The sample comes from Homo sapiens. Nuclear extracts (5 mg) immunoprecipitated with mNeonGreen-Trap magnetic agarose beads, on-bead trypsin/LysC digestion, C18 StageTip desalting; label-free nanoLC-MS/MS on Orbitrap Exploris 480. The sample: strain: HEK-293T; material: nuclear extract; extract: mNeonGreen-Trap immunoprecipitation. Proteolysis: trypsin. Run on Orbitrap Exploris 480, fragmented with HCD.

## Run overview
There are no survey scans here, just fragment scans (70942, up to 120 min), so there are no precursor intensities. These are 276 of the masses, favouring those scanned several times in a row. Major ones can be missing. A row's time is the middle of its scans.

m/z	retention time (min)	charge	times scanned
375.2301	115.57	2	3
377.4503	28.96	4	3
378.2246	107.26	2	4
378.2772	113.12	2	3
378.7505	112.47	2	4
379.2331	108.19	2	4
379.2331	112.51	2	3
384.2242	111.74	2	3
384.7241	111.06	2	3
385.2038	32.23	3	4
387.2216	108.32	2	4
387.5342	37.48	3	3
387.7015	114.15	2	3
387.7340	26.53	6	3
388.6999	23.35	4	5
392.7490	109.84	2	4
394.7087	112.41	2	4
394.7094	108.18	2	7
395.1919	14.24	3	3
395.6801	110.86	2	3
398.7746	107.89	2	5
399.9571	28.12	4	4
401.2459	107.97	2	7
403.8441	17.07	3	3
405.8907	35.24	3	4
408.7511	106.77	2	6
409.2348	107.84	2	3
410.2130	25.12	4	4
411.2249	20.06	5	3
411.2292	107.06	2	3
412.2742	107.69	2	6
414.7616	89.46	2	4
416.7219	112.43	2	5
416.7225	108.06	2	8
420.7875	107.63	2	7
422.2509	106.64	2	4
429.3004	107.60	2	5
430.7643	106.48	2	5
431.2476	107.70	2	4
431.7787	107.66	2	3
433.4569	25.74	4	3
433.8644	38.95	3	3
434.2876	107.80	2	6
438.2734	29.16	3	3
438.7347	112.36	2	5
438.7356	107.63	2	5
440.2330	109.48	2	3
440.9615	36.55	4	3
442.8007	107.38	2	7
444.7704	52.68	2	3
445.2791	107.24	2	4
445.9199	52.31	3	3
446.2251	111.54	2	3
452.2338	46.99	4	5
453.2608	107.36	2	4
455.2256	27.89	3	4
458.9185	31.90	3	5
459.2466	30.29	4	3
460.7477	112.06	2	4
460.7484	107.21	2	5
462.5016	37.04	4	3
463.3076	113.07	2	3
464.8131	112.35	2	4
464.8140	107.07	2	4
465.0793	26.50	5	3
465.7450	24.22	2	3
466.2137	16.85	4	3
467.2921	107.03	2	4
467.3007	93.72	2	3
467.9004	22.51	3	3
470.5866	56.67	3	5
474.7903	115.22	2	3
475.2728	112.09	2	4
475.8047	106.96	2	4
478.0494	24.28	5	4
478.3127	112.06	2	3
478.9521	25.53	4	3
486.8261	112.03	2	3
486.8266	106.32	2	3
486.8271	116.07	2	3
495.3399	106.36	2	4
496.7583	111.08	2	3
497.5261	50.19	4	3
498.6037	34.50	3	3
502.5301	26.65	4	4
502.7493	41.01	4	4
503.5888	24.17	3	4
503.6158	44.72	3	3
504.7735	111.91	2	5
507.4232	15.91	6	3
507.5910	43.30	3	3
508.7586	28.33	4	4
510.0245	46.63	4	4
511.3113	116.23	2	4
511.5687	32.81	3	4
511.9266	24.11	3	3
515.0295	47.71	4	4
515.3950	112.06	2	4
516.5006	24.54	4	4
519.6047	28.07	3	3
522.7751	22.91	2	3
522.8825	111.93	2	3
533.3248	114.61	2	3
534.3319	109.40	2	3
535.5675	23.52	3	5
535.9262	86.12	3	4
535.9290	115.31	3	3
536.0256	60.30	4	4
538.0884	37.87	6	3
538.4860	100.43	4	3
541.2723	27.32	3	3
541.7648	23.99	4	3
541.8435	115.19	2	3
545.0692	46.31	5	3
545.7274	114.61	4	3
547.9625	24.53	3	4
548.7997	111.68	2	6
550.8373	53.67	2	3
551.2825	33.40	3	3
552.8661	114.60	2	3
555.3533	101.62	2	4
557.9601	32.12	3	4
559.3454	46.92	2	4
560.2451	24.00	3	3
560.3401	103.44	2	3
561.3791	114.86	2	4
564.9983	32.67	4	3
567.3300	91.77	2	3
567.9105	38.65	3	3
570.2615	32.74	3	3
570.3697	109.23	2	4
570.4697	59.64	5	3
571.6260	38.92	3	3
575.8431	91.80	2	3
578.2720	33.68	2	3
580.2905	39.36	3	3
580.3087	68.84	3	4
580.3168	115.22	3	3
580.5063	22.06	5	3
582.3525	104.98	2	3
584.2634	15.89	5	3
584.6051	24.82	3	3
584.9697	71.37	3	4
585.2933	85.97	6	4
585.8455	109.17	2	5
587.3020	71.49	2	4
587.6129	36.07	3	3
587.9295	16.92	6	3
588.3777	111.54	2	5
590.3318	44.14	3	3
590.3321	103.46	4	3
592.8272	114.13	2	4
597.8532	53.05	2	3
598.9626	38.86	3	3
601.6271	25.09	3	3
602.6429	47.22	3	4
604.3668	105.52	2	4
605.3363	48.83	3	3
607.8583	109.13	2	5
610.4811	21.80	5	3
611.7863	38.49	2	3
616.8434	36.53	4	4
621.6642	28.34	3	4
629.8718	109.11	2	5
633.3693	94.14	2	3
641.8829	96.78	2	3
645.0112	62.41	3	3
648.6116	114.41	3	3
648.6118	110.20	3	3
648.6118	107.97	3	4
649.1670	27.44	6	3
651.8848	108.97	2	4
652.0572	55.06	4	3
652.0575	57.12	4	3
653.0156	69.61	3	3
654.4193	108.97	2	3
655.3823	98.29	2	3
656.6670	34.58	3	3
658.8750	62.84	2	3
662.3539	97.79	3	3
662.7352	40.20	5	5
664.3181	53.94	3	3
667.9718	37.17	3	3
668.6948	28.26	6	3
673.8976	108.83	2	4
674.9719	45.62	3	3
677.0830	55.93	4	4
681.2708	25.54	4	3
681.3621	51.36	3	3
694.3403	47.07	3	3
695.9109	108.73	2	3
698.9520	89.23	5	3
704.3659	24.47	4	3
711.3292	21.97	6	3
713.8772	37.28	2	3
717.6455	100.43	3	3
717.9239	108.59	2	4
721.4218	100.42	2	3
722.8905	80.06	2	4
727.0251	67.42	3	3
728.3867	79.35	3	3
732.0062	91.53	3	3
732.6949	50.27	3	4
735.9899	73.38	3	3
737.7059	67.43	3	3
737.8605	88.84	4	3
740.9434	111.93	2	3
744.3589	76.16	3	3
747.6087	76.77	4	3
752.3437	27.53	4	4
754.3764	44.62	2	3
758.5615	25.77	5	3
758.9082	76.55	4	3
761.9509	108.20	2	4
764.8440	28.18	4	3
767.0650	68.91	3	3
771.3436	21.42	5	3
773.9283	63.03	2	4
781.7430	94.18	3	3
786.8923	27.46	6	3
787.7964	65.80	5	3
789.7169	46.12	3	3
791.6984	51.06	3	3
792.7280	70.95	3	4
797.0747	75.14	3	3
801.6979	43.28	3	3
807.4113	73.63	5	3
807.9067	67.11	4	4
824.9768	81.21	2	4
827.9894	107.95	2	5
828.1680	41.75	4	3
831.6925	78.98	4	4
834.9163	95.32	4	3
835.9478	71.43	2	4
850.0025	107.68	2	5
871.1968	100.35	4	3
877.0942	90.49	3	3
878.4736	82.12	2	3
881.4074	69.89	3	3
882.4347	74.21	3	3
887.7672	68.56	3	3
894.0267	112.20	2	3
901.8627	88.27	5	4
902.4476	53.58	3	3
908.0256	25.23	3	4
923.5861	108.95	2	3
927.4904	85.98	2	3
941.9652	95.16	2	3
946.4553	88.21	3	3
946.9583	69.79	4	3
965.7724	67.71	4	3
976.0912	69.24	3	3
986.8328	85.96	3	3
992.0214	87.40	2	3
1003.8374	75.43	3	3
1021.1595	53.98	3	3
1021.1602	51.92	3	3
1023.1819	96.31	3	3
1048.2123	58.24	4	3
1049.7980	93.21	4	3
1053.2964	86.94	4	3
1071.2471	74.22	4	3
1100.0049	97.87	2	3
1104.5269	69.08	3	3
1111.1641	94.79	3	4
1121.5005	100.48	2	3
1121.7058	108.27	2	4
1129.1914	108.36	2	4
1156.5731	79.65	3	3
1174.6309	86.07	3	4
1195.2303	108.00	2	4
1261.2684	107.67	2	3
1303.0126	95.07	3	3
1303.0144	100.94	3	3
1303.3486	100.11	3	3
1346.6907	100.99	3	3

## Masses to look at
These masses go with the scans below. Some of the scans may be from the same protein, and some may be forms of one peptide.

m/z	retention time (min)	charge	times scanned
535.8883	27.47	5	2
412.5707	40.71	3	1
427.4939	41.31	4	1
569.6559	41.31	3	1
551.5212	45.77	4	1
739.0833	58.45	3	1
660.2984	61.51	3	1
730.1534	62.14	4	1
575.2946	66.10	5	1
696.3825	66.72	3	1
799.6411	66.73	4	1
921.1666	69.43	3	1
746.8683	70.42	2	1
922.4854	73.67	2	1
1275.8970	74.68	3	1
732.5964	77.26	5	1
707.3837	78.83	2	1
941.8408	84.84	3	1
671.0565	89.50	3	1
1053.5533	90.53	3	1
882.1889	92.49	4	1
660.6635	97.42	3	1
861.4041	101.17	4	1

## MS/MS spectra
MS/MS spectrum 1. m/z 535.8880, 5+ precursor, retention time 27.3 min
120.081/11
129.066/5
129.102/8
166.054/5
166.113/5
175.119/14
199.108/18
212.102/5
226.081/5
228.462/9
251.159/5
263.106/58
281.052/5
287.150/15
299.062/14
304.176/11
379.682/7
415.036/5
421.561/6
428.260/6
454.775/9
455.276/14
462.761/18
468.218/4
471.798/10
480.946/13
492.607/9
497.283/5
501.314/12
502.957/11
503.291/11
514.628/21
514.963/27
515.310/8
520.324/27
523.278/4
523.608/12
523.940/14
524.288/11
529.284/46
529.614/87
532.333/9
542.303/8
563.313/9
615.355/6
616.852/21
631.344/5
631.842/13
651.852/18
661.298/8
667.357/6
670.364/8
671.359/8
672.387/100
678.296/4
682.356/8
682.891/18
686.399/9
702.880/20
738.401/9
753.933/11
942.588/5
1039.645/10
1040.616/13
Rank 1: RLGTNQENQQPNQQPPGKKPFLR - 90%
Protein: Kinesin-like protein KIF20A (KIF20A, O95235)
Fragment annotation: 175.119 = y1, 532.333 = y4, 942.588 = y8, 471.798 = y8^2+, 1039.645 = y9, 520.324 = y9^2+, 753.933 = y13^2+, 502.957 = y13^3+, 428.260 = b4, 542.303 = b5, 670.364 = b6, 524.288 = b5-H2O, 120.081 = immonium F, 503.291 = y13^3+ isotope

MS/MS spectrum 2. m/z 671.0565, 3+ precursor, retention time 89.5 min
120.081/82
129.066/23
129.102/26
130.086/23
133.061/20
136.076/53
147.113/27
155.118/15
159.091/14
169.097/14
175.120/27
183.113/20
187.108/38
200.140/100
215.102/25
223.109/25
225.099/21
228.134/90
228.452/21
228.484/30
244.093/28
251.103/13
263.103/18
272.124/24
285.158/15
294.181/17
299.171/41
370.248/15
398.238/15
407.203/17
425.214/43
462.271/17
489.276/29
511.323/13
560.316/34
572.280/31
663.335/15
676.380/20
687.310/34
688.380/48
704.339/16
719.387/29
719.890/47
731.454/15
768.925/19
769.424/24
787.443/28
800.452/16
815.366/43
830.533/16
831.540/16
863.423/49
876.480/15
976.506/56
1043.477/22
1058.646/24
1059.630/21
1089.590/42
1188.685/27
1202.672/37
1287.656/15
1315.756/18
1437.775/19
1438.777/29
Rank 1: NLALGGGLLLLLAESRSEGK - 99%
Protein: Surfeit locus protein 4 (SURF4, O15260)
Fragment annotation: 147.113 = y1, 863.423 = y8, 976.506 = y9, 1089.590 = y10, 1202.672 = y11, 1315.756 = y12, 800.452 = y16^2+, 228.134 = b2, 299.171 = b3, 129.102 = y1-H2O, 130.086 = y1-NH3, 187.108 = y2-NH3, 200.140 = a2, 285.158 = int LGGG
Likely co-fragmented peptide: HSSIFDQLDVVSYEEVVRLPAFK (4+, m/z 670.35): 225.099 = b2, 294.181 = y2, 425.214 = b4, 462.271 = y4, 572.280 = b5, 687.310 = b6, 731.454 = y6, 815.366 = b7, 1043.477 = b9, 1437.775 = y12

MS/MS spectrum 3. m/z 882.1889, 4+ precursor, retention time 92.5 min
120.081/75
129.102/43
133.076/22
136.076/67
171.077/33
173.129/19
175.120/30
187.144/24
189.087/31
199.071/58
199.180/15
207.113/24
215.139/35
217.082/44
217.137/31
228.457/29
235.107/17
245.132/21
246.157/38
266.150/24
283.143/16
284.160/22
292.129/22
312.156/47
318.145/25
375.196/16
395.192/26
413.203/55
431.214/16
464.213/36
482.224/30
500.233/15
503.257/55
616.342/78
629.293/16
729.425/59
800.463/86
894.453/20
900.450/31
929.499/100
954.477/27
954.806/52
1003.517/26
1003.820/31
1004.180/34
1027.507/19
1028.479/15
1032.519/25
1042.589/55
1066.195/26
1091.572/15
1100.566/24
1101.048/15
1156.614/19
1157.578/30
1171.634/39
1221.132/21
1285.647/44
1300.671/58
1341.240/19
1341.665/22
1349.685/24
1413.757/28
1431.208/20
Rank 1: ESLTSFYQEEIQERDEKIEELEALLQEAR - 99%
Protein: Kinesin-like protein KIF20A (KIF20A, O95235)
Fragment annotation: 175.120 = y1, 246.157 = y2, 375.196 = y3, 503.257 = y4, 616.342 = y5, 729.425 = y6, 800.463 = y7, 929.499 = y8, 1042.589 = y9, 1171.634 = y10, 1300.671 = y11, 1413.757 = y12, 1156.614 = y19^2+, 1221.132 = y20^2+, 1285.647 = y21^2+, 1349.685 = y22^2+, 1431.208 = y23^2+, 954.477 = y23^3+, 1032.519 = y25^3+, 1066.195 = y26^3+, 217.082 = b2, 431.214 = b4, 199.071 = b2-H2O, 312.156 = b3-H2O, 413.203 = b4-H2O, 500.233 = b5-H2O, 189.087 = a2, 187.144 = int LT-CO, 207.113 = int SF-CO, 215.139 = int LT, 235.107 = int SF, 292.129 = int YQ, 120.081 = immonium F, 136.076 = immonium Y, 954.806 = y23^3+ isotope

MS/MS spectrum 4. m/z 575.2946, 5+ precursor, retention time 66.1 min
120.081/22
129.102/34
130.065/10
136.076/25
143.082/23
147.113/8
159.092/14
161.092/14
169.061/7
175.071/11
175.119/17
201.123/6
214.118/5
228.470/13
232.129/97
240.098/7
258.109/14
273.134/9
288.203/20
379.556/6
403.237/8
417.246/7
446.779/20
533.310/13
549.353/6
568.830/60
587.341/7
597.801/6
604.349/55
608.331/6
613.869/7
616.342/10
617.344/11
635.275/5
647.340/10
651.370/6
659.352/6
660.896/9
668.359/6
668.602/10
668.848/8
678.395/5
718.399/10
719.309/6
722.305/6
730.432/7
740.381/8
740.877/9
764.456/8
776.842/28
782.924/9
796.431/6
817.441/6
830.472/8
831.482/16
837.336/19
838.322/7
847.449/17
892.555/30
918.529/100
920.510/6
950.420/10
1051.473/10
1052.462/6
Rank 1: NWYPAHIEDIDYEEGKVLIHFKR - 90%
Protein: PHD finger protein 20 (PHF20, Q9BVI0)
Fragment annotation: 175.119 = y1, 587.341 = y4, 549.353 = y9^2+, 613.869 = y10^2+, 678.395 = y11^2+, 817.441 = y13^2+, 273.134 = a2, 120.081 = immonium F, 136.076 = immonium Y, 159.092 = immonium W

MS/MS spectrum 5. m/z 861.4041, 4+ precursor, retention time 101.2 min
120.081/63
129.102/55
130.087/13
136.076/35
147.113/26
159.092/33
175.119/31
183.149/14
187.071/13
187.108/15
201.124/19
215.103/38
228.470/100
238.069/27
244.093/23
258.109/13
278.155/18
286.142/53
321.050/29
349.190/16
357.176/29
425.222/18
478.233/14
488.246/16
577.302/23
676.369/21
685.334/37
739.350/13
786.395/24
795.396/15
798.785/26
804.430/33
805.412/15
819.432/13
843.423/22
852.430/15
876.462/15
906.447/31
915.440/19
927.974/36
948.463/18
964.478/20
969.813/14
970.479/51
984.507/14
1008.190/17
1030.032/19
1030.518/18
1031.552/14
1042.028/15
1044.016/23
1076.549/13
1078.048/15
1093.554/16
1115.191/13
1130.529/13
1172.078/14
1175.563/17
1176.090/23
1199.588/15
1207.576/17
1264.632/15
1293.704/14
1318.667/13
Rank 1: ADTGLDDDIENEADISMYGKEELLQVVEAMK with an M+1 precursor - 85%
Protein: Kinesin-like protein KIF20A (KIF20A, O95235)
Fragment annotation: 147.113 = y1, 278.155 = y2, 349.190 = y3, 478.233 = y4, 577.302 = y5, 676.369 = y6, 804.430 = y7, 927.974 = y16^2+, 984.507 = y17^2+, 1042.028 = y18^2+, 187.071 = b2, 129.102 = y1-H2O, 130.087 = y1-NH3, 136.076 = immonium Y

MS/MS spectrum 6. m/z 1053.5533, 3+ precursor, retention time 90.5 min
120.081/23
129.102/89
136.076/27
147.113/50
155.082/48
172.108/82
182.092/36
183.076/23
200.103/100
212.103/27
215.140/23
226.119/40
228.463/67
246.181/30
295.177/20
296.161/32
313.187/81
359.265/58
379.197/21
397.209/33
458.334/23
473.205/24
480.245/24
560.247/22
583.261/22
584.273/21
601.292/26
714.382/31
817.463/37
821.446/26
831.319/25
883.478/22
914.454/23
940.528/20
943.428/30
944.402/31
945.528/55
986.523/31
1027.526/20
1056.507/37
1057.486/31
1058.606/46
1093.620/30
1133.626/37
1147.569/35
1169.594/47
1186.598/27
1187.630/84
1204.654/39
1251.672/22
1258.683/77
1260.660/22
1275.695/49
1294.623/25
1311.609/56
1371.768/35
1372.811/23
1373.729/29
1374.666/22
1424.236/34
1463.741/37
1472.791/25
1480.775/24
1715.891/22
Rank 1: QALTTCDDILIKQDQTLAELQNNMVLVK - 99%
Protein: Kinesin-like protein KIF20A (KIF20A, O95235)
Fragment annotation: 147.113 = y1, 246.181 = y2, 359.265 = y3, 458.334 = y4, 817.463 = y7, 945.528 = y8, 1058.606 = y9, 1258.683 = y11, 1371.768 = y12, 1715.891 = y15, 200.103 = b2, 313.187 = b3, 129.102 = y1-H2O, 1204.654 = y21-H2O^2+, 182.092 = b2-H2O, 183.076 = b2-NH3, 295.177 = b3-H2O, 296.161 = b3-NH3, 397.209 = b4-NH3, 831.319 = b8-NH3, 943.428 = b9-H2O, 944.402 = b9-NH3, 1056.507 = b10-H2O, 1057.486 = b10-NH3, 1169.594 = b11-H2O, 172.108 = a2, 215.140 = int LT

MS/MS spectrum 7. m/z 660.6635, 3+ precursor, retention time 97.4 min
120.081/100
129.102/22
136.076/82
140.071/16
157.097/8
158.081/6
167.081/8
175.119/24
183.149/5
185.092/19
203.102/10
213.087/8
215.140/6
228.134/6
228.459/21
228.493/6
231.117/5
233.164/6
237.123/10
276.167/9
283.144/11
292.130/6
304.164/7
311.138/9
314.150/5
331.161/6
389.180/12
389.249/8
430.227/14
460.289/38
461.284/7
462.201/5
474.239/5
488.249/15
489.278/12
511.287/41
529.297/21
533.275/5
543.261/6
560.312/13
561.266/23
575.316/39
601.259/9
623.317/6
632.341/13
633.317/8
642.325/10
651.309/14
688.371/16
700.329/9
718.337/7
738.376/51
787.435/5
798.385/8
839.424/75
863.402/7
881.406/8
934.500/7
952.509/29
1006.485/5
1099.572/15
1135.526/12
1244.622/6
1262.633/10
Rank 1: ETPSFGVYFLTYDALTR - 99%
Protein: Mitochondrial basic amino acids transporter (SLC25A29, Q8N8R3)
Fragment annotation: 175.119 = y1, 276.167 = y2, 389.249 = y3, 460.289 = y4, 575.316 = y5, 738.376 = y6, 839.424 = y7, 952.509 = y8, 1099.572 = y9, 1262.633 = y10, 718.337 = b7, 881.406 = b8, 934.500 = y8-H2O, 1244.622 = y10-H2O, 623.317 = y10-NH3^2+, 213.087 = b2-H2O, 601.259 = b6-H2O, 700.329 = b7-H2O, 863.402 = b8-H2O, 203.102 = a2, 129.102 = int GV-CO, 157.097 = int GV, 167.081 = int PS-H2O, 185.092 = int PS, 215.140 = int LT, 283.144 = int YF-CO, 292.130 = int SFG, 304.164 = int FGV, 311.138 = int YF, 389.180 = int PSFG, 488.249 = int PSFGV, 651.309 = int PSFGVY, 120.081 = immonium F, 136.076 = immonium Y

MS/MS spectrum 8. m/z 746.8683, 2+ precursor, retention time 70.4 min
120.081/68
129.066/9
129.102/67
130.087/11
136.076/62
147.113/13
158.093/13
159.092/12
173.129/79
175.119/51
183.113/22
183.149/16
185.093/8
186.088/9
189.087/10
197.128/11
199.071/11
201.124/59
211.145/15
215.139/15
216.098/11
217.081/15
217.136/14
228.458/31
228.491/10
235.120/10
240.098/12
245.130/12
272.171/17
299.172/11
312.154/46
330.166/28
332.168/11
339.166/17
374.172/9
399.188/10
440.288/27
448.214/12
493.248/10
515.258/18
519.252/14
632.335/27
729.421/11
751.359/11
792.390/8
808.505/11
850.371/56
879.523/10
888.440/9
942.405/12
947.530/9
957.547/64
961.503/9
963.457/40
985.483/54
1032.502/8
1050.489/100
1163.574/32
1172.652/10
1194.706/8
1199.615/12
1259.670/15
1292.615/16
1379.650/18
Rank 1: ISELSLCDLAGSER - 99%
Protein: Kinesin-like protein KIF20A (KIF20A, O95235)
Fragment annotation: 175.119 = y1, 448.214 = y4, 519.252 = y5, 632.335 = y6, 850.371 = y8, 963.457 = y9, 1050.489 = y10, 1163.574 = y11, 1292.615 = y12, 1379.650 = y13, 201.124 = b2, 330.166 = b3, 158.093 = y1-NH3, 374.172 = y3-NH3, 183.113 = b2-H2O, 312.154 = b3-H2O, 173.129 = a2, 129.066 = int AG, 189.087 = int SE-CO, 199.071 = int SE-H2O, 216.098 = int AGS, 217.081 = int SE

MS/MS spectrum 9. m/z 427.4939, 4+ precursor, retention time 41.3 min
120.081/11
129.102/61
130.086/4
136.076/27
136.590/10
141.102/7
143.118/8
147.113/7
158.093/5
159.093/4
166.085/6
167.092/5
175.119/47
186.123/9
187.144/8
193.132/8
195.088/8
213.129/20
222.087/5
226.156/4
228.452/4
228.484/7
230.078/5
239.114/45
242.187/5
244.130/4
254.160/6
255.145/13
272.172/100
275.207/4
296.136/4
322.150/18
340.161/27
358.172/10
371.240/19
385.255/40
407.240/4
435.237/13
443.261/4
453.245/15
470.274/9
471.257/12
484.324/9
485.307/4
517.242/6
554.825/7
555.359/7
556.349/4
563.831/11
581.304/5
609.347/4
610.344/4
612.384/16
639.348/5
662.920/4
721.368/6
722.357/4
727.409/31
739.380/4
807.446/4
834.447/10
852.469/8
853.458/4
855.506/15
Rank 1: THTIQGTIKDGGILPR - 99%
Protein: Kinesin-like protein KIF20A (KIF20A, O95235)
Fragment annotation: 175.119 = y1, 272.172 = y2, 136.590 = y2^2+, 385.255 = y3, 193.132 = y3^2+, 555.359 = y5, 612.384 = y6, 727.409 = y7, 855.506 = y8, 563.831 = y11^2+, 239.114 = b2, 340.161 = b3, 453.245 = b4, 581.304 = b5, 739.380 = b7, 158.093 = y1-NH3, 254.160 = y2-H2O, 255.145 = y2-NH3, 554.825 = y11-H2O^2+, 322.150 = b3-H2O, 435.237 = b4-H2O, 721.368 = b7-H2O, 834.447 = b8-H2O, 230.078 = int DGG, 242.187 = int IK, 244.130 = int KD, 358.172 = int KDGG

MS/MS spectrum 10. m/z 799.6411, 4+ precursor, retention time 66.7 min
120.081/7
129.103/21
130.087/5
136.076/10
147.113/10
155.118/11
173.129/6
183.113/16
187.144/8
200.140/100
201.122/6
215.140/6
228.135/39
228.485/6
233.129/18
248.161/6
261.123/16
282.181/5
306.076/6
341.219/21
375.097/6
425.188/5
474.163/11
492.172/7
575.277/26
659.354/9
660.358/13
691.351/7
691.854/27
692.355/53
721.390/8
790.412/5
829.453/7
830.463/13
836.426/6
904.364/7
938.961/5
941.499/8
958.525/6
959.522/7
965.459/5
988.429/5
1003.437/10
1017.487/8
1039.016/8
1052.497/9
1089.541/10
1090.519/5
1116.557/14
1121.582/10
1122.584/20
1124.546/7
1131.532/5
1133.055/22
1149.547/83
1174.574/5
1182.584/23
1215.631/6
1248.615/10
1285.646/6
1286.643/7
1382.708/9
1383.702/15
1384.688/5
Rank 1: NLLSDCSVVSTSLEDKQQVPSEDSMEKVK - 99%
Protein: Kinesin-like protein KIF20A (KIF20A, O95235)
Fragment annotation: 147.113 = y1, 721.390 = y6, 836.426 = y7, 965.459 = y8, 1052.497 = y9, 1149.547 = y10, 575.277 = y10^2+, 1248.615 = y11, 938.961 = y16^2+, 1039.016 = y18^2+, 1089.541 = y19^2+, 1133.055 = y20^2+, 1182.584 = y21^2+, 228.135 = b2, 341.219 = b3, 129.103 = y1-H2O, 130.087 = y1-NH3, 1131.532 = y10-H2O, 1124.546 = y20-NH3^2+, 200.140 = a2, 173.129 = int LS-CO, 183.113 = int LS-H2O, 201.122 = int LS, 306.076 = int SDC

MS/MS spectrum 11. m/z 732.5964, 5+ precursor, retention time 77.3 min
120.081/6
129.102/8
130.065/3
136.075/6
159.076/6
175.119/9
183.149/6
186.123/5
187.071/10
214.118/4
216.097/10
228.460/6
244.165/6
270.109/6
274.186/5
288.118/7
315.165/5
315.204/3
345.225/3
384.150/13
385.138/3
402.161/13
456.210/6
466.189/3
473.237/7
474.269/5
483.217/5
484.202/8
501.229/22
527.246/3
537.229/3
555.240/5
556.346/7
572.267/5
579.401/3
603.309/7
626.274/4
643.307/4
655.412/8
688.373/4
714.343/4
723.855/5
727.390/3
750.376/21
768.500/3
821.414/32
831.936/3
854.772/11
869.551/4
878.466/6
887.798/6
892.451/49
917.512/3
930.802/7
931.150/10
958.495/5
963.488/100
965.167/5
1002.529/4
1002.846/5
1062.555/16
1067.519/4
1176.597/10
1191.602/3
Rank 1: VRPLLPSELERQEDQGCVRIENVETLVLQAPK - 90%
Protein: Kinesin-like protein KIF20A (KIF20A, O95235)
Fragment annotation: 244.165 = y2, 315.204 = y3, 556.346 = y5, 655.412 = y6, 768.500 = y7, 869.551 = y8, 579.401 = b5, 831.936 = b14^2+, 854.772 = b22^3+, 887.798 = b23^3+, 930.802 = b24^3+, 129.102 = y1-H2O, 1176.597 = y21-NH3^2+, 120.081 = b2-NH3^2+
Likely co-fragmented peptide: DATNVAAAFEEAVR (2+, m/z 732.36): 175.119 = y1, 187.071 = b2, 274.186 = y2, 288.118 = b3, 345.225 = y3, 402.161 = b4, 474.269 = y4, 501.229 = b5, 572.267 = b6, 603.309 = y5, 643.307 = b7, 714.343 = b8, 750.376 = y6, 821.414 = y7, 892.451 = y8, 963.488 = y9, 1062.555 = y10

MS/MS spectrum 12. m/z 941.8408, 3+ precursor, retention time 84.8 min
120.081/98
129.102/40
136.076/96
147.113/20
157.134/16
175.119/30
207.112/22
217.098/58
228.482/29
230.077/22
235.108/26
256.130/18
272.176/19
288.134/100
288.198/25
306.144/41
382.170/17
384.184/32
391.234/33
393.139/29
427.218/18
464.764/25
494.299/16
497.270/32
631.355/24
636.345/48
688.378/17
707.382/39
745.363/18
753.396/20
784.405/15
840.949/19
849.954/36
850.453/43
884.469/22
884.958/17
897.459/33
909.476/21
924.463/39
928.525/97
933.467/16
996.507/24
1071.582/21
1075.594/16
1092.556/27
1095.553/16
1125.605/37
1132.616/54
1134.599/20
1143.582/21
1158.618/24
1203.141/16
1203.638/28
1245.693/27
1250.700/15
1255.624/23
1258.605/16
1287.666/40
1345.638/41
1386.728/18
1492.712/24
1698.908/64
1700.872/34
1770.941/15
Rank 1: FSAIASQLVHAPPMQLGFPSLHSFIK - 90%
Protein: Kinesin-like protein KIF20A (KIF20A, O95235)
Fragment annotation: 147.113 = y1, 494.299 = y4, 631.355 = y5, 928.525 = y8, 464.764 = y8^2+, 1075.594 = y9, 1132.616 = y10, 1245.693 = y11, 1698.908 = y15, 849.954 = y15^2+, 1203.141 = y22^2+, 235.108 = b2, 306.144 = b3, 1125.605 = b11, 129.102 = y1-H2O, 840.949 = y15-H2O^2+, 1158.618 = y21-H2O^2+, 217.098 = b2-H2O, 288.134 = b3-H2O, 207.112 = a2, 120.081 = immonium F, 850.453 = y15^2+ isotope, 1203.638 = y22^2+ isotope

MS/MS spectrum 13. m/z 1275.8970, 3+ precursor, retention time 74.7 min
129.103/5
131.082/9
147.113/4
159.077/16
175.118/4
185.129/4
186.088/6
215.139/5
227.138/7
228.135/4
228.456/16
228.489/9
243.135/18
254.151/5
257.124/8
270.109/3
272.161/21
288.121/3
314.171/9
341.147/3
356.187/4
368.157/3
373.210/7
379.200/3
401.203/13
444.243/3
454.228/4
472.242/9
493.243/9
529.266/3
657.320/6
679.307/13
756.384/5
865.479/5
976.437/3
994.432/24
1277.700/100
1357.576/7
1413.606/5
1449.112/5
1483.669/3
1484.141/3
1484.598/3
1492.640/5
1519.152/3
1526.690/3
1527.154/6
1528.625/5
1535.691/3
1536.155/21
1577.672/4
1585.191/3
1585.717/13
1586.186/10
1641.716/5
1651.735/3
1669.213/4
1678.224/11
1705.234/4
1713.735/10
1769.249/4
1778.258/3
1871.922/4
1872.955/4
Rank 1: unassigned

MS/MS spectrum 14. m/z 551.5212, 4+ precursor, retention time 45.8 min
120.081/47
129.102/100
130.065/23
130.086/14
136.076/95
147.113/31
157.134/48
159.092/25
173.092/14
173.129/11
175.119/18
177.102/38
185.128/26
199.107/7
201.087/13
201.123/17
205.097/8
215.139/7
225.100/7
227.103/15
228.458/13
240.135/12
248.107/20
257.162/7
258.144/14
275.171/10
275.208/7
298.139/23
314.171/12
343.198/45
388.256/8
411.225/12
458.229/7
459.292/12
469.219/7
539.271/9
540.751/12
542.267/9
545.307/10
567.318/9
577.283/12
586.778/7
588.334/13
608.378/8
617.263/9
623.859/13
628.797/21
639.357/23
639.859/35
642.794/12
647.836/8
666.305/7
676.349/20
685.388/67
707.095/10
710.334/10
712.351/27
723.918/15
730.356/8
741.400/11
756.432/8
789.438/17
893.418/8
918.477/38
Rank 1: AEKELESHSSWYAPEALQK - 99%
Protein: Stromal interaction molecule 1 (STIM1, Q13586)
Fragment annotation: 147.113 = y1, 275.171 = y2, 388.256 = y3, 459.292 = y4, 588.334 = y5, 685.388 = y6, 343.198 = y6^2+, 756.432 = y7, 201.087 = b2, 458.229 = b4, 642.794 = b11^2+, 129.102 = y1-H2O, 130.086 = y1-NH3, 257.162 = y2-H2O, 258.144 = y2-NH3, 540.751 = b10-H2O^2+, 173.092 = a2, 298.139 = int APE, 314.171 = int EAL, 411.225 = int PEAL, 136.076 = immonium Y, 159.092 = immonium W

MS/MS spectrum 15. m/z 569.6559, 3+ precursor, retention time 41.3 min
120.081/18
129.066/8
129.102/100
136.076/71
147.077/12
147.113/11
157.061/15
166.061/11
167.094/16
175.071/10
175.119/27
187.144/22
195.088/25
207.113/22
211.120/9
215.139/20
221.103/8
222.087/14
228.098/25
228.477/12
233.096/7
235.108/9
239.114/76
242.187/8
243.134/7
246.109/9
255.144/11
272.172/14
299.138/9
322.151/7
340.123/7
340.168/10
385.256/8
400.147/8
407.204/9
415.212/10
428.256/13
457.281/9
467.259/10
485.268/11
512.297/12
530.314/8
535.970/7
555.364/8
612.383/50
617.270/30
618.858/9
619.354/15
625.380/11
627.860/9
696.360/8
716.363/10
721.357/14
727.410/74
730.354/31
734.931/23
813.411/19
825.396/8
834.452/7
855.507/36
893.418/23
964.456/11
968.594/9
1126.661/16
The same neutral mass as scan 9, at another charge and at about the same time. The peaks in common include scan 9's b2, y1, y2, y3, y5, y6, y7 and y8.
Rank 1: THTIQGTIKDGGILPR - 99%
Protein: Kinesin-like protein KIF20A (KIF20A, O95235)
Fragment annotation: 175.119 = y1, 272.172 = y2, 385.256 = y3, 555.364 = y5, 612.383 = y6, 727.410 = y7, 855.507 = y8, 428.256 = y8^2+, 968.594 = y9, 1126.661 = y11, 627.860 = y12^2+, 734.931 = y14^2+, 535.970 = y15^3+, 239.114 = b2, 255.144 = y2-NH3, 618.858 = y12-H2O^2+, 619.354 = y12-NH3^2+, 221.103 = b2-H2O, 322.151 = b3-H2O, 721.357 = b7-H2O, 834.452 = b8-H2O, 211.120 = a2

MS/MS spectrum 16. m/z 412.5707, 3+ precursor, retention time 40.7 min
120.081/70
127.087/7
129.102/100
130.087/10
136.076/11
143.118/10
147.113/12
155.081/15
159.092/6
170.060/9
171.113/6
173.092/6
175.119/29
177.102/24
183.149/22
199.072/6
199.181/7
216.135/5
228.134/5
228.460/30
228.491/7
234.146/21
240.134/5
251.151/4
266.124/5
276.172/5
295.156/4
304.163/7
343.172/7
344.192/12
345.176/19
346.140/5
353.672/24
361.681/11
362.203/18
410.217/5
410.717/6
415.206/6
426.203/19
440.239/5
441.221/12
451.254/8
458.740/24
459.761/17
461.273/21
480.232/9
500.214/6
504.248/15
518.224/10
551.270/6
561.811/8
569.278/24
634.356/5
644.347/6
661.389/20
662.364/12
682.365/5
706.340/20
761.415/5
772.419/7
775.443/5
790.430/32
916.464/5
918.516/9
Rank 1: LGFKESLVQSK - 99%
Protein: Protein FAM210B, mitochondrial (FAM210B, Q96KR6)
Fragment annotation: 147.113 = y1, 234.146 = y2, 362.203 = y3, 461.273 = y4, 661.389 = y6, 790.430 = y7, 918.516 = y8, 459.761 = y8^2+, 561.811 = y10^2+, 171.113 = b2, 775.443 = b7, 129.102 = y1-H2O, 130.087 = y1-NH3, 216.135 = y2-H2O, 344.192 = y3-H2O, 345.176 = y3-NH3, 173.092 = y3-NH3^2+, 772.419 = y7-H2O, 451.254 = y8-NH3^2+, 644.347 = b6-H2O, 143.118 = a2, 120.081 = immonium F
Likely co-fragmented peptide: ESFPGPIPLHQHER (4+, m/z 411.71): 175.119 = y1, 304.163 = y2, 441.221 = y3, 518.224 = b5, 569.278 = y4, 706.340 = y5

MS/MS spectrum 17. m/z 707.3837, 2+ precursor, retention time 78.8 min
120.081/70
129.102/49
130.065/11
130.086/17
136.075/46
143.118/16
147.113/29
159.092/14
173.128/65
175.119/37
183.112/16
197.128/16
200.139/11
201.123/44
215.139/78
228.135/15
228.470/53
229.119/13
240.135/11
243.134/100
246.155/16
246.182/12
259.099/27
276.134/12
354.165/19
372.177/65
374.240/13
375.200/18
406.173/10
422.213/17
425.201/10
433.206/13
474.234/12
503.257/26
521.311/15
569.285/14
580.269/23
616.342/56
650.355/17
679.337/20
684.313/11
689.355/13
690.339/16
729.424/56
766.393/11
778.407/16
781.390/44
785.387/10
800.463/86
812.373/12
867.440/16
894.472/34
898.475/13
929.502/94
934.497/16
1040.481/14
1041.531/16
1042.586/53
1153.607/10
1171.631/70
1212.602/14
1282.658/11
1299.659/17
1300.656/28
Compared with scan 3, this peptide measures about 2111.97 Da lighter. Recurring here: scan 3's y3, y4, y5, y6, y7, y8, y9 and y10.
Rank 1: IEELEALLQEAR - 99%
Protein: Kinesin-like protein KIF20A (KIF20A, O95235)
Fragment annotation: 175.119 = y1, 246.155 = y2, 375.200 = y3, 503.257 = y4, 616.342 = y5, 729.424 = y6, 800.463 = y7, 929.502 = y8, 1042.586 = y9, 1171.631 = y10, 243.134 = b2, 372.177 = b3, 1153.607 = y10-H2O, 1282.658 = y11-H2O, 354.165 = b3-H2O, 215.139 = a2
Likely co-fragmented peptide: ISGNFLMEFQVK (2+, m/z 706.87): 147.113 = y1, 201.123 = b2, 246.182 = y2, 374.240 = y3, 521.311 = y4, 650.355 = y5, 781.390 = y6, 894.472 = y7, 1212.602 = y10

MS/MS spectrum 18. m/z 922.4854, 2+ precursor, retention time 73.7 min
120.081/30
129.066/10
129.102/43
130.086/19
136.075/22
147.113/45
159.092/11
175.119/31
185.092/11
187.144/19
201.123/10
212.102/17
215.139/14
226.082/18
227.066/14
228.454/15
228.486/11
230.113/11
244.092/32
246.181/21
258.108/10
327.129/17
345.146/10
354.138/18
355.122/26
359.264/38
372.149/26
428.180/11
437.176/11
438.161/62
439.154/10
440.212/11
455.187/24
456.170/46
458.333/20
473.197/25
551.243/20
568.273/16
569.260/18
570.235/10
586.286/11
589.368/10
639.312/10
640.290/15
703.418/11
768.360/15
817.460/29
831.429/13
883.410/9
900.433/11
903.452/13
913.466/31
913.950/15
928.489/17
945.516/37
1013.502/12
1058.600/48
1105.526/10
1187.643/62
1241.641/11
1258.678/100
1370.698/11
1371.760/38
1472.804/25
Against scan 6, this peptide measures about 1314.68 Da lighter. Shared peaks include that scan's y2, y3, y4, y7, y8, y9, y11 and y12.
Rank 1: QDQTLAELQNNMVLVK - 99%
Protein: Kinesin-like protein KIF20A (KIF20A, O95235)
Fragment annotation: 147.113 = y1, 246.181 = y2, 359.264 = y3, 458.333 = y4, 589.368 = y5, 703.418 = y6, 817.460 = y7, 945.516 = y8, 1058.600 = y9, 1187.643 = y10, 1258.678 = y11, 1371.760 = y12, 1472.804 = y13, 244.092 = b2, 372.149 = b3, 473.197 = b4, 586.286 = b5, 129.102 = y1-H2O, 130.086 = y1-NH3, 928.489 = y8-NH3, 1241.641 = y11-NH3, 226.082 = b2-H2O, 227.066 = b2-NH3, 354.138 = b3-H2O, 355.122 = b3-NH3, 455.187 = b4-H2O, 456.170 = b4-NH3, 568.273 = b5-H2O, 569.260 = b5-NH3, 639.312 = b6-H2O, 640.290 = b6-NH3, 913.466 = p-H2O^2+, 187.144 = int TL-CO, 212.102 = int QT-H2O, 215.139 = int TL, 230.113 = int QT

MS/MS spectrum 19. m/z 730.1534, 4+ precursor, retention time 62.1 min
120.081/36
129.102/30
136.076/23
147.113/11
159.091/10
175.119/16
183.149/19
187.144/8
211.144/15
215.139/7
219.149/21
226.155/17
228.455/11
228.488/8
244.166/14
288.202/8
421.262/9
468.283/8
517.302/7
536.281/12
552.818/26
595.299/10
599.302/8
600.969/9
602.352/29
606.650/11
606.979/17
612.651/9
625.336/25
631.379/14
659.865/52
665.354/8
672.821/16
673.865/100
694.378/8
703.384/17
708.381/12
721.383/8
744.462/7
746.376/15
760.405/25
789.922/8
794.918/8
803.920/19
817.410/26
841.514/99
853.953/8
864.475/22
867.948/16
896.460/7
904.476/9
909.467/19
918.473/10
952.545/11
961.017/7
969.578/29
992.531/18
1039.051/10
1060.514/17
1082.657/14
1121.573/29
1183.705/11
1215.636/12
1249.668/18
Rank 1: RGRPPSIAPTAVDSNSQTLQPITLELR - 99%
Protein: PHD finger protein 20 (PHF20, Q9BVI0)
Fragment annotation: 175.119 = y1, 288.202 = y2, 631.379 = y5, 744.462 = y6, 841.514 = y7, 421.262 = y7^2+, 969.578 = y8, 1082.657 = y9, 1183.705 = y10, 517.302 = b10^2+, 552.818 = b11^2+, 602.352 = b12^2+, 659.865 = b13^2+, 703.384 = b14^2+, 760.405 = b15^2+, 803.920 = b16^2+, 536.281 = b16^3+, 867.948 = b17^2+, 918.473 = b18^2+, 612.651 = b18^3+, 1039.051 = b20^2+, 952.545 = y8-NH3, 694.378 = b14-H2O^2+, 794.918 = b16-H2O^2+, 909.467 = b18-H2O^2+, 183.149 = int PI-CO, 187.144 = int TL-CO, 211.144 = int PI, 215.139 = int TL

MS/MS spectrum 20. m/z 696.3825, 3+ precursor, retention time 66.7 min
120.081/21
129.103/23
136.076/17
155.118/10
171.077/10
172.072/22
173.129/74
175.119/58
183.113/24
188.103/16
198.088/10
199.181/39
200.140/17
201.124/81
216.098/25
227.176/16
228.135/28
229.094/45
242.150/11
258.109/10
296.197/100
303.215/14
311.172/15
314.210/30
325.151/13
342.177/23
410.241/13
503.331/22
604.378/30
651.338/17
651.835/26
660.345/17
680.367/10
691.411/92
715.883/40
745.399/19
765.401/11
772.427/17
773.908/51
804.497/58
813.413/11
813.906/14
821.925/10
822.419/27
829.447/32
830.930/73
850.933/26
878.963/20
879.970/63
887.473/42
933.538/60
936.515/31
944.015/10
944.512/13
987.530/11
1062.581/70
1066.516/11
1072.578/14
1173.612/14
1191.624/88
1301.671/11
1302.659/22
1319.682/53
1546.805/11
Rank 1: LSLLNGGLQEEELSTSLKR - 99%
Protein: Kinesin-like protein KIF20A (KIF20A, O95235)
Fragment annotation: 175.119 = y1, 303.215 = y2, 503.331 = y4, 604.378 = y5, 691.411 = y6, 804.497 = y7, 933.538 = y8, 1062.581 = y9, 1191.624 = y10, 1319.682 = y11, 660.345 = y11^2+, 745.399 = y13^2+, 1546.805 = y14, 773.908 = y14^2+, 830.930 = y15^2+, 887.473 = y16^2+, 944.015 = y17^2+, 987.530 = y18^2+, 201.124 = b2, 314.210 = b3, 200.140 = y3-NH3^2+, 1173.612 = y10-H2O, 1301.671 = y11-H2O, 1302.659 = y11-NH3, 651.338 = y11-H2O^2+, 651.835 = y11-NH3^2+, 765.401 = y14-NH3^2+, 821.925 = y15-H2O^2+, 822.419 = y15-NH3^2+, 878.963 = y16-NH3^2+, 183.113 = b2-H2O, 296.197 = b3-H2O, 173.129 = a2, 172.072 = int NG, 199.181 = int LL-CO, 227.176 = int LL, 228.135 = int LN, 229.094 = int NGG, 242.150 = int LQ, 258.109 = int QE, 342.177 = int LNGG, 944.512 = y17^2+ isotope

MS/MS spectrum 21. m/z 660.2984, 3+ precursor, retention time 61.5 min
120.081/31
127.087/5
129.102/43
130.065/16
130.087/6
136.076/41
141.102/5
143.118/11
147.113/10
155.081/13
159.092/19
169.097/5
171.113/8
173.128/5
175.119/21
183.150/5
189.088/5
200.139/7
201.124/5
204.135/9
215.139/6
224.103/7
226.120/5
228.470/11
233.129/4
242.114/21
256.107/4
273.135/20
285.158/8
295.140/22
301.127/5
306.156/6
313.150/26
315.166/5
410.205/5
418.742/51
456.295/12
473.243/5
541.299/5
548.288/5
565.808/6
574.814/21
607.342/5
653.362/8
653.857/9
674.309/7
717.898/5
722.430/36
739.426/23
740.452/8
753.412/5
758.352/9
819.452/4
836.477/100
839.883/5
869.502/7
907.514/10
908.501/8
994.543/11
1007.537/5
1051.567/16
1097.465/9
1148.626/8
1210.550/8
Rank 1: NWYPAHIEDIDYEEGK - 99%
Protein: PHD finger protein 20 (PHF20, Q9BVI0)
Fragment annotation: 147.113 = y1, 204.135 = y2, 1097.465 = y9, 1210.550 = y10, 674.309 = y11^2+, 758.352 = y13^2+, 839.883 = y14^2+, 301.127 = b2, 129.102 = y1-H2O, 130.087 = y1-NH3, 315.166 = y3-H2O, 273.135 = a2, 306.156 = int PAH, 136.076 = immonium Y, 159.092 = immonium W

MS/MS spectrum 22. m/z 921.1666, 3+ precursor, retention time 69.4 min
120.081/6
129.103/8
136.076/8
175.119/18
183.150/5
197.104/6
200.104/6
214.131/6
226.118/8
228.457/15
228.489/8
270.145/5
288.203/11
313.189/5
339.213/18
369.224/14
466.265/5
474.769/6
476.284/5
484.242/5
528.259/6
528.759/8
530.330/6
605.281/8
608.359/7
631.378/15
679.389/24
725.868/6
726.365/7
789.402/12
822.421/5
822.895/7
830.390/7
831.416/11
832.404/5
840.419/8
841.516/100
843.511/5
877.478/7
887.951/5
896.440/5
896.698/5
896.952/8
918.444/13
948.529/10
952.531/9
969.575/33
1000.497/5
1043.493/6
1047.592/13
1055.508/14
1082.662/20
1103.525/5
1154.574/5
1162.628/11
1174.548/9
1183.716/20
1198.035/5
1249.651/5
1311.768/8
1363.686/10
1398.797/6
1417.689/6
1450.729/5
Compared with scan 19, the neutral mass is about 156.11 Da lighter. The peaks in common include that scan's y1, y2, y5, y7, y8, y9 and y10. Moved by the same mass, divided by the ion's charge: scan 19's b11^2+ to 474.769 (b10^2+ here), b16^2+ to 725.868 (b15^2+ here), b18^2+ to 840.419 (b17^2+ here).
Rank 1: GRPPSIAPTAVDSNSQTLQPITLELR - 99%
Protein: PHD finger protein 20 (PHF20, Q9BVI0)
Fragment annotation: 175.119 = y1, 288.203 = y2, 530.330 = y4, 631.378 = y5, 841.516 = y7, 969.575 = y8, 1082.662 = y9, 1183.716 = y10, 1311.768 = y11, 1398.797 = y12, 214.131 = b2, 608.359 = b6, 679.389 = b7, 877.478 = b9, 948.529 = b10, 474.769 = b10^2+, 1047.592 = b11, 1162.628 = b12, 1249.651 = b13, 1363.686 = b14, 1450.729 = b15, 725.868 = b15^2+, 840.419 = b17^2+, 896.952 = b18^2+, 476.284 = y8-H2O^2+, 197.104 = b2-NH3, 831.416 = b17-H2O^2+, 887.951 = b18-H2O^2+, 226.118 = int QP, 270.145 = int APT, 466.265 = int PPSIA, 484.242 = int PTAVD, 726.365 = b15^2+ isotope

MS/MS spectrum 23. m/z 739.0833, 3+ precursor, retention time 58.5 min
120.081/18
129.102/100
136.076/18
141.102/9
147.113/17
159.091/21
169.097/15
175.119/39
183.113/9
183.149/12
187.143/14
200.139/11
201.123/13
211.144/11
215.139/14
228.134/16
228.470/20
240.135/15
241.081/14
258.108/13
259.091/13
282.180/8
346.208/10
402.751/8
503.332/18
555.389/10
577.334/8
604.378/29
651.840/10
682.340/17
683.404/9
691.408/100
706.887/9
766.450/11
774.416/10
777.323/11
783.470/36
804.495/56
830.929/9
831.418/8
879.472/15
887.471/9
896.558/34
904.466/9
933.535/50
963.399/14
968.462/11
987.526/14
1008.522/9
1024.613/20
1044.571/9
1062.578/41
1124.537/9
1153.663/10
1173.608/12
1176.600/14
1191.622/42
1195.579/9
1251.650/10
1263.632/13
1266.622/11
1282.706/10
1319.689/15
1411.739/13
Against scan 20, this peptide measures about 128.10 Da heavier. Shared peaks include scan 20's y7, y8, y9, y10, y11, y15^2+, y16^2+ and y18^2+.
Rank 1: KLSLLNGGLQEEELSTSLKR - 99%
Protein: Kinesin-like protein KIF20A (KIF20A, O95235)
Fragment annotation: 175.119 = y1, 503.332 = y4, 604.378 = y5, 691.408 = y6, 346.208 = y6^2+, 804.495 = y7, 402.751 = y7^2+, 933.535 = y8, 1062.578 = y9, 1191.622 = y10, 1319.689 = y11, 830.929 = y15^2+, 887.471 = y16^2+, 987.526 = y18^2+, 555.389 = b5, 783.470 = b8, 896.558 = b9, 1024.613 = b10, 1153.663 = b11, 577.334 = b11^2+, 1282.706 = b12, 1411.739 = b13, 200.139 = y3-NH3^2+, 1044.571 = y9-H2O, 1173.608 = y10-H2O, 651.840 = y11-NH3^2+, 766.450 = b8-NH3, 183.113 = int LS-H2O, 201.123 = int LS, 228.134 = int LN, 241.081 = int EE-H2O, 258.108 = int QE, 259.091 = int EE

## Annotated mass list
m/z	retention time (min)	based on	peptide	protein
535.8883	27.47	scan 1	RLGTNQENQQPNQQPPGKKPFLR	KIF20A
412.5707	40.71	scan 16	LGFKESLVQSK	FAM210B
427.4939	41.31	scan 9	THTIQGTIKDGGILPR	KIF20A
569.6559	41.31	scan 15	THTIQGTIKDGGILPR	KIF20A
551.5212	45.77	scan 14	AEKELESHSSWYAPEALQK	STIM1
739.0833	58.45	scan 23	KLSLLNGGLQEEELSTSLKR	KIF20A
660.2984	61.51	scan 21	NWYPAHIEDIDYEEGK	PHF20
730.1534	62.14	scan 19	RGRPPSIAPTAVDSNSQTLQPITLELR	PHF20
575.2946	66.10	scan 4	NWYPAHIEDIDYEEGKVLIHFKR	PHF20
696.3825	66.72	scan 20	LSLLNGGLQEEELSTSLKR	KIF20A
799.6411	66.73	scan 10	NLLSDCSVVSTSLEDKQQVPSEDSMEKVK	KIF20A
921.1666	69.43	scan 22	GRPPSIAPTAVDSNSQTLQPITLELR	PHF20
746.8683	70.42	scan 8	ISELSLCDLAGSER	KIF20A
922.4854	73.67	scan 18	QDQTLAELQNNMVLVK	KIF20A
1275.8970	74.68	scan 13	no label	-
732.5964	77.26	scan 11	VRPLLPSELERQEDQGCVRIENVETLVLQAPK	KIF20A
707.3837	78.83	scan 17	IEELEALLQEAR	KIF20A
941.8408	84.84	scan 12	FSAIASQLVHAPPMQLGFPSLHSFIK	KIF20A
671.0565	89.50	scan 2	NLALGGGLLLLLAESRSEGK	SURF4
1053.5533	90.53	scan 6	QALTTCDDILIKQDQTLAELQNNMVLVK	KIF20A
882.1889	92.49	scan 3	ESLTSFYQEEIQERDEKIEELEALLQEAR	KIF20A
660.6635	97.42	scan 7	ETPSFGVYFLTYDALTR	SLC25A29
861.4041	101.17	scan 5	ADTGLDDDIENEADISMYGKEELLQVVEAMK with an M+1 precursor	KIF20A

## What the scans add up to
- Scans 1, 3, 5, 6, 8, 9, 10, 11, 12, 15, 17, 18, 20 and 23: 13 peptides of Kinesin-like protein KIF20A (KIF20A, O95235). These scans cover residues 38-66, 71-102, 167-182, 224-243, 401-414, 500-525, 541-571, 631-659, 773-800 and 829-851 of its 890 residues.
- Scans 4, 19, 21 and 22: 4 peptides of PHD finger protein 20 (PHF20, Q9BVI0). These scans cover residues 27-49 and 260-286 of its 1012 residues.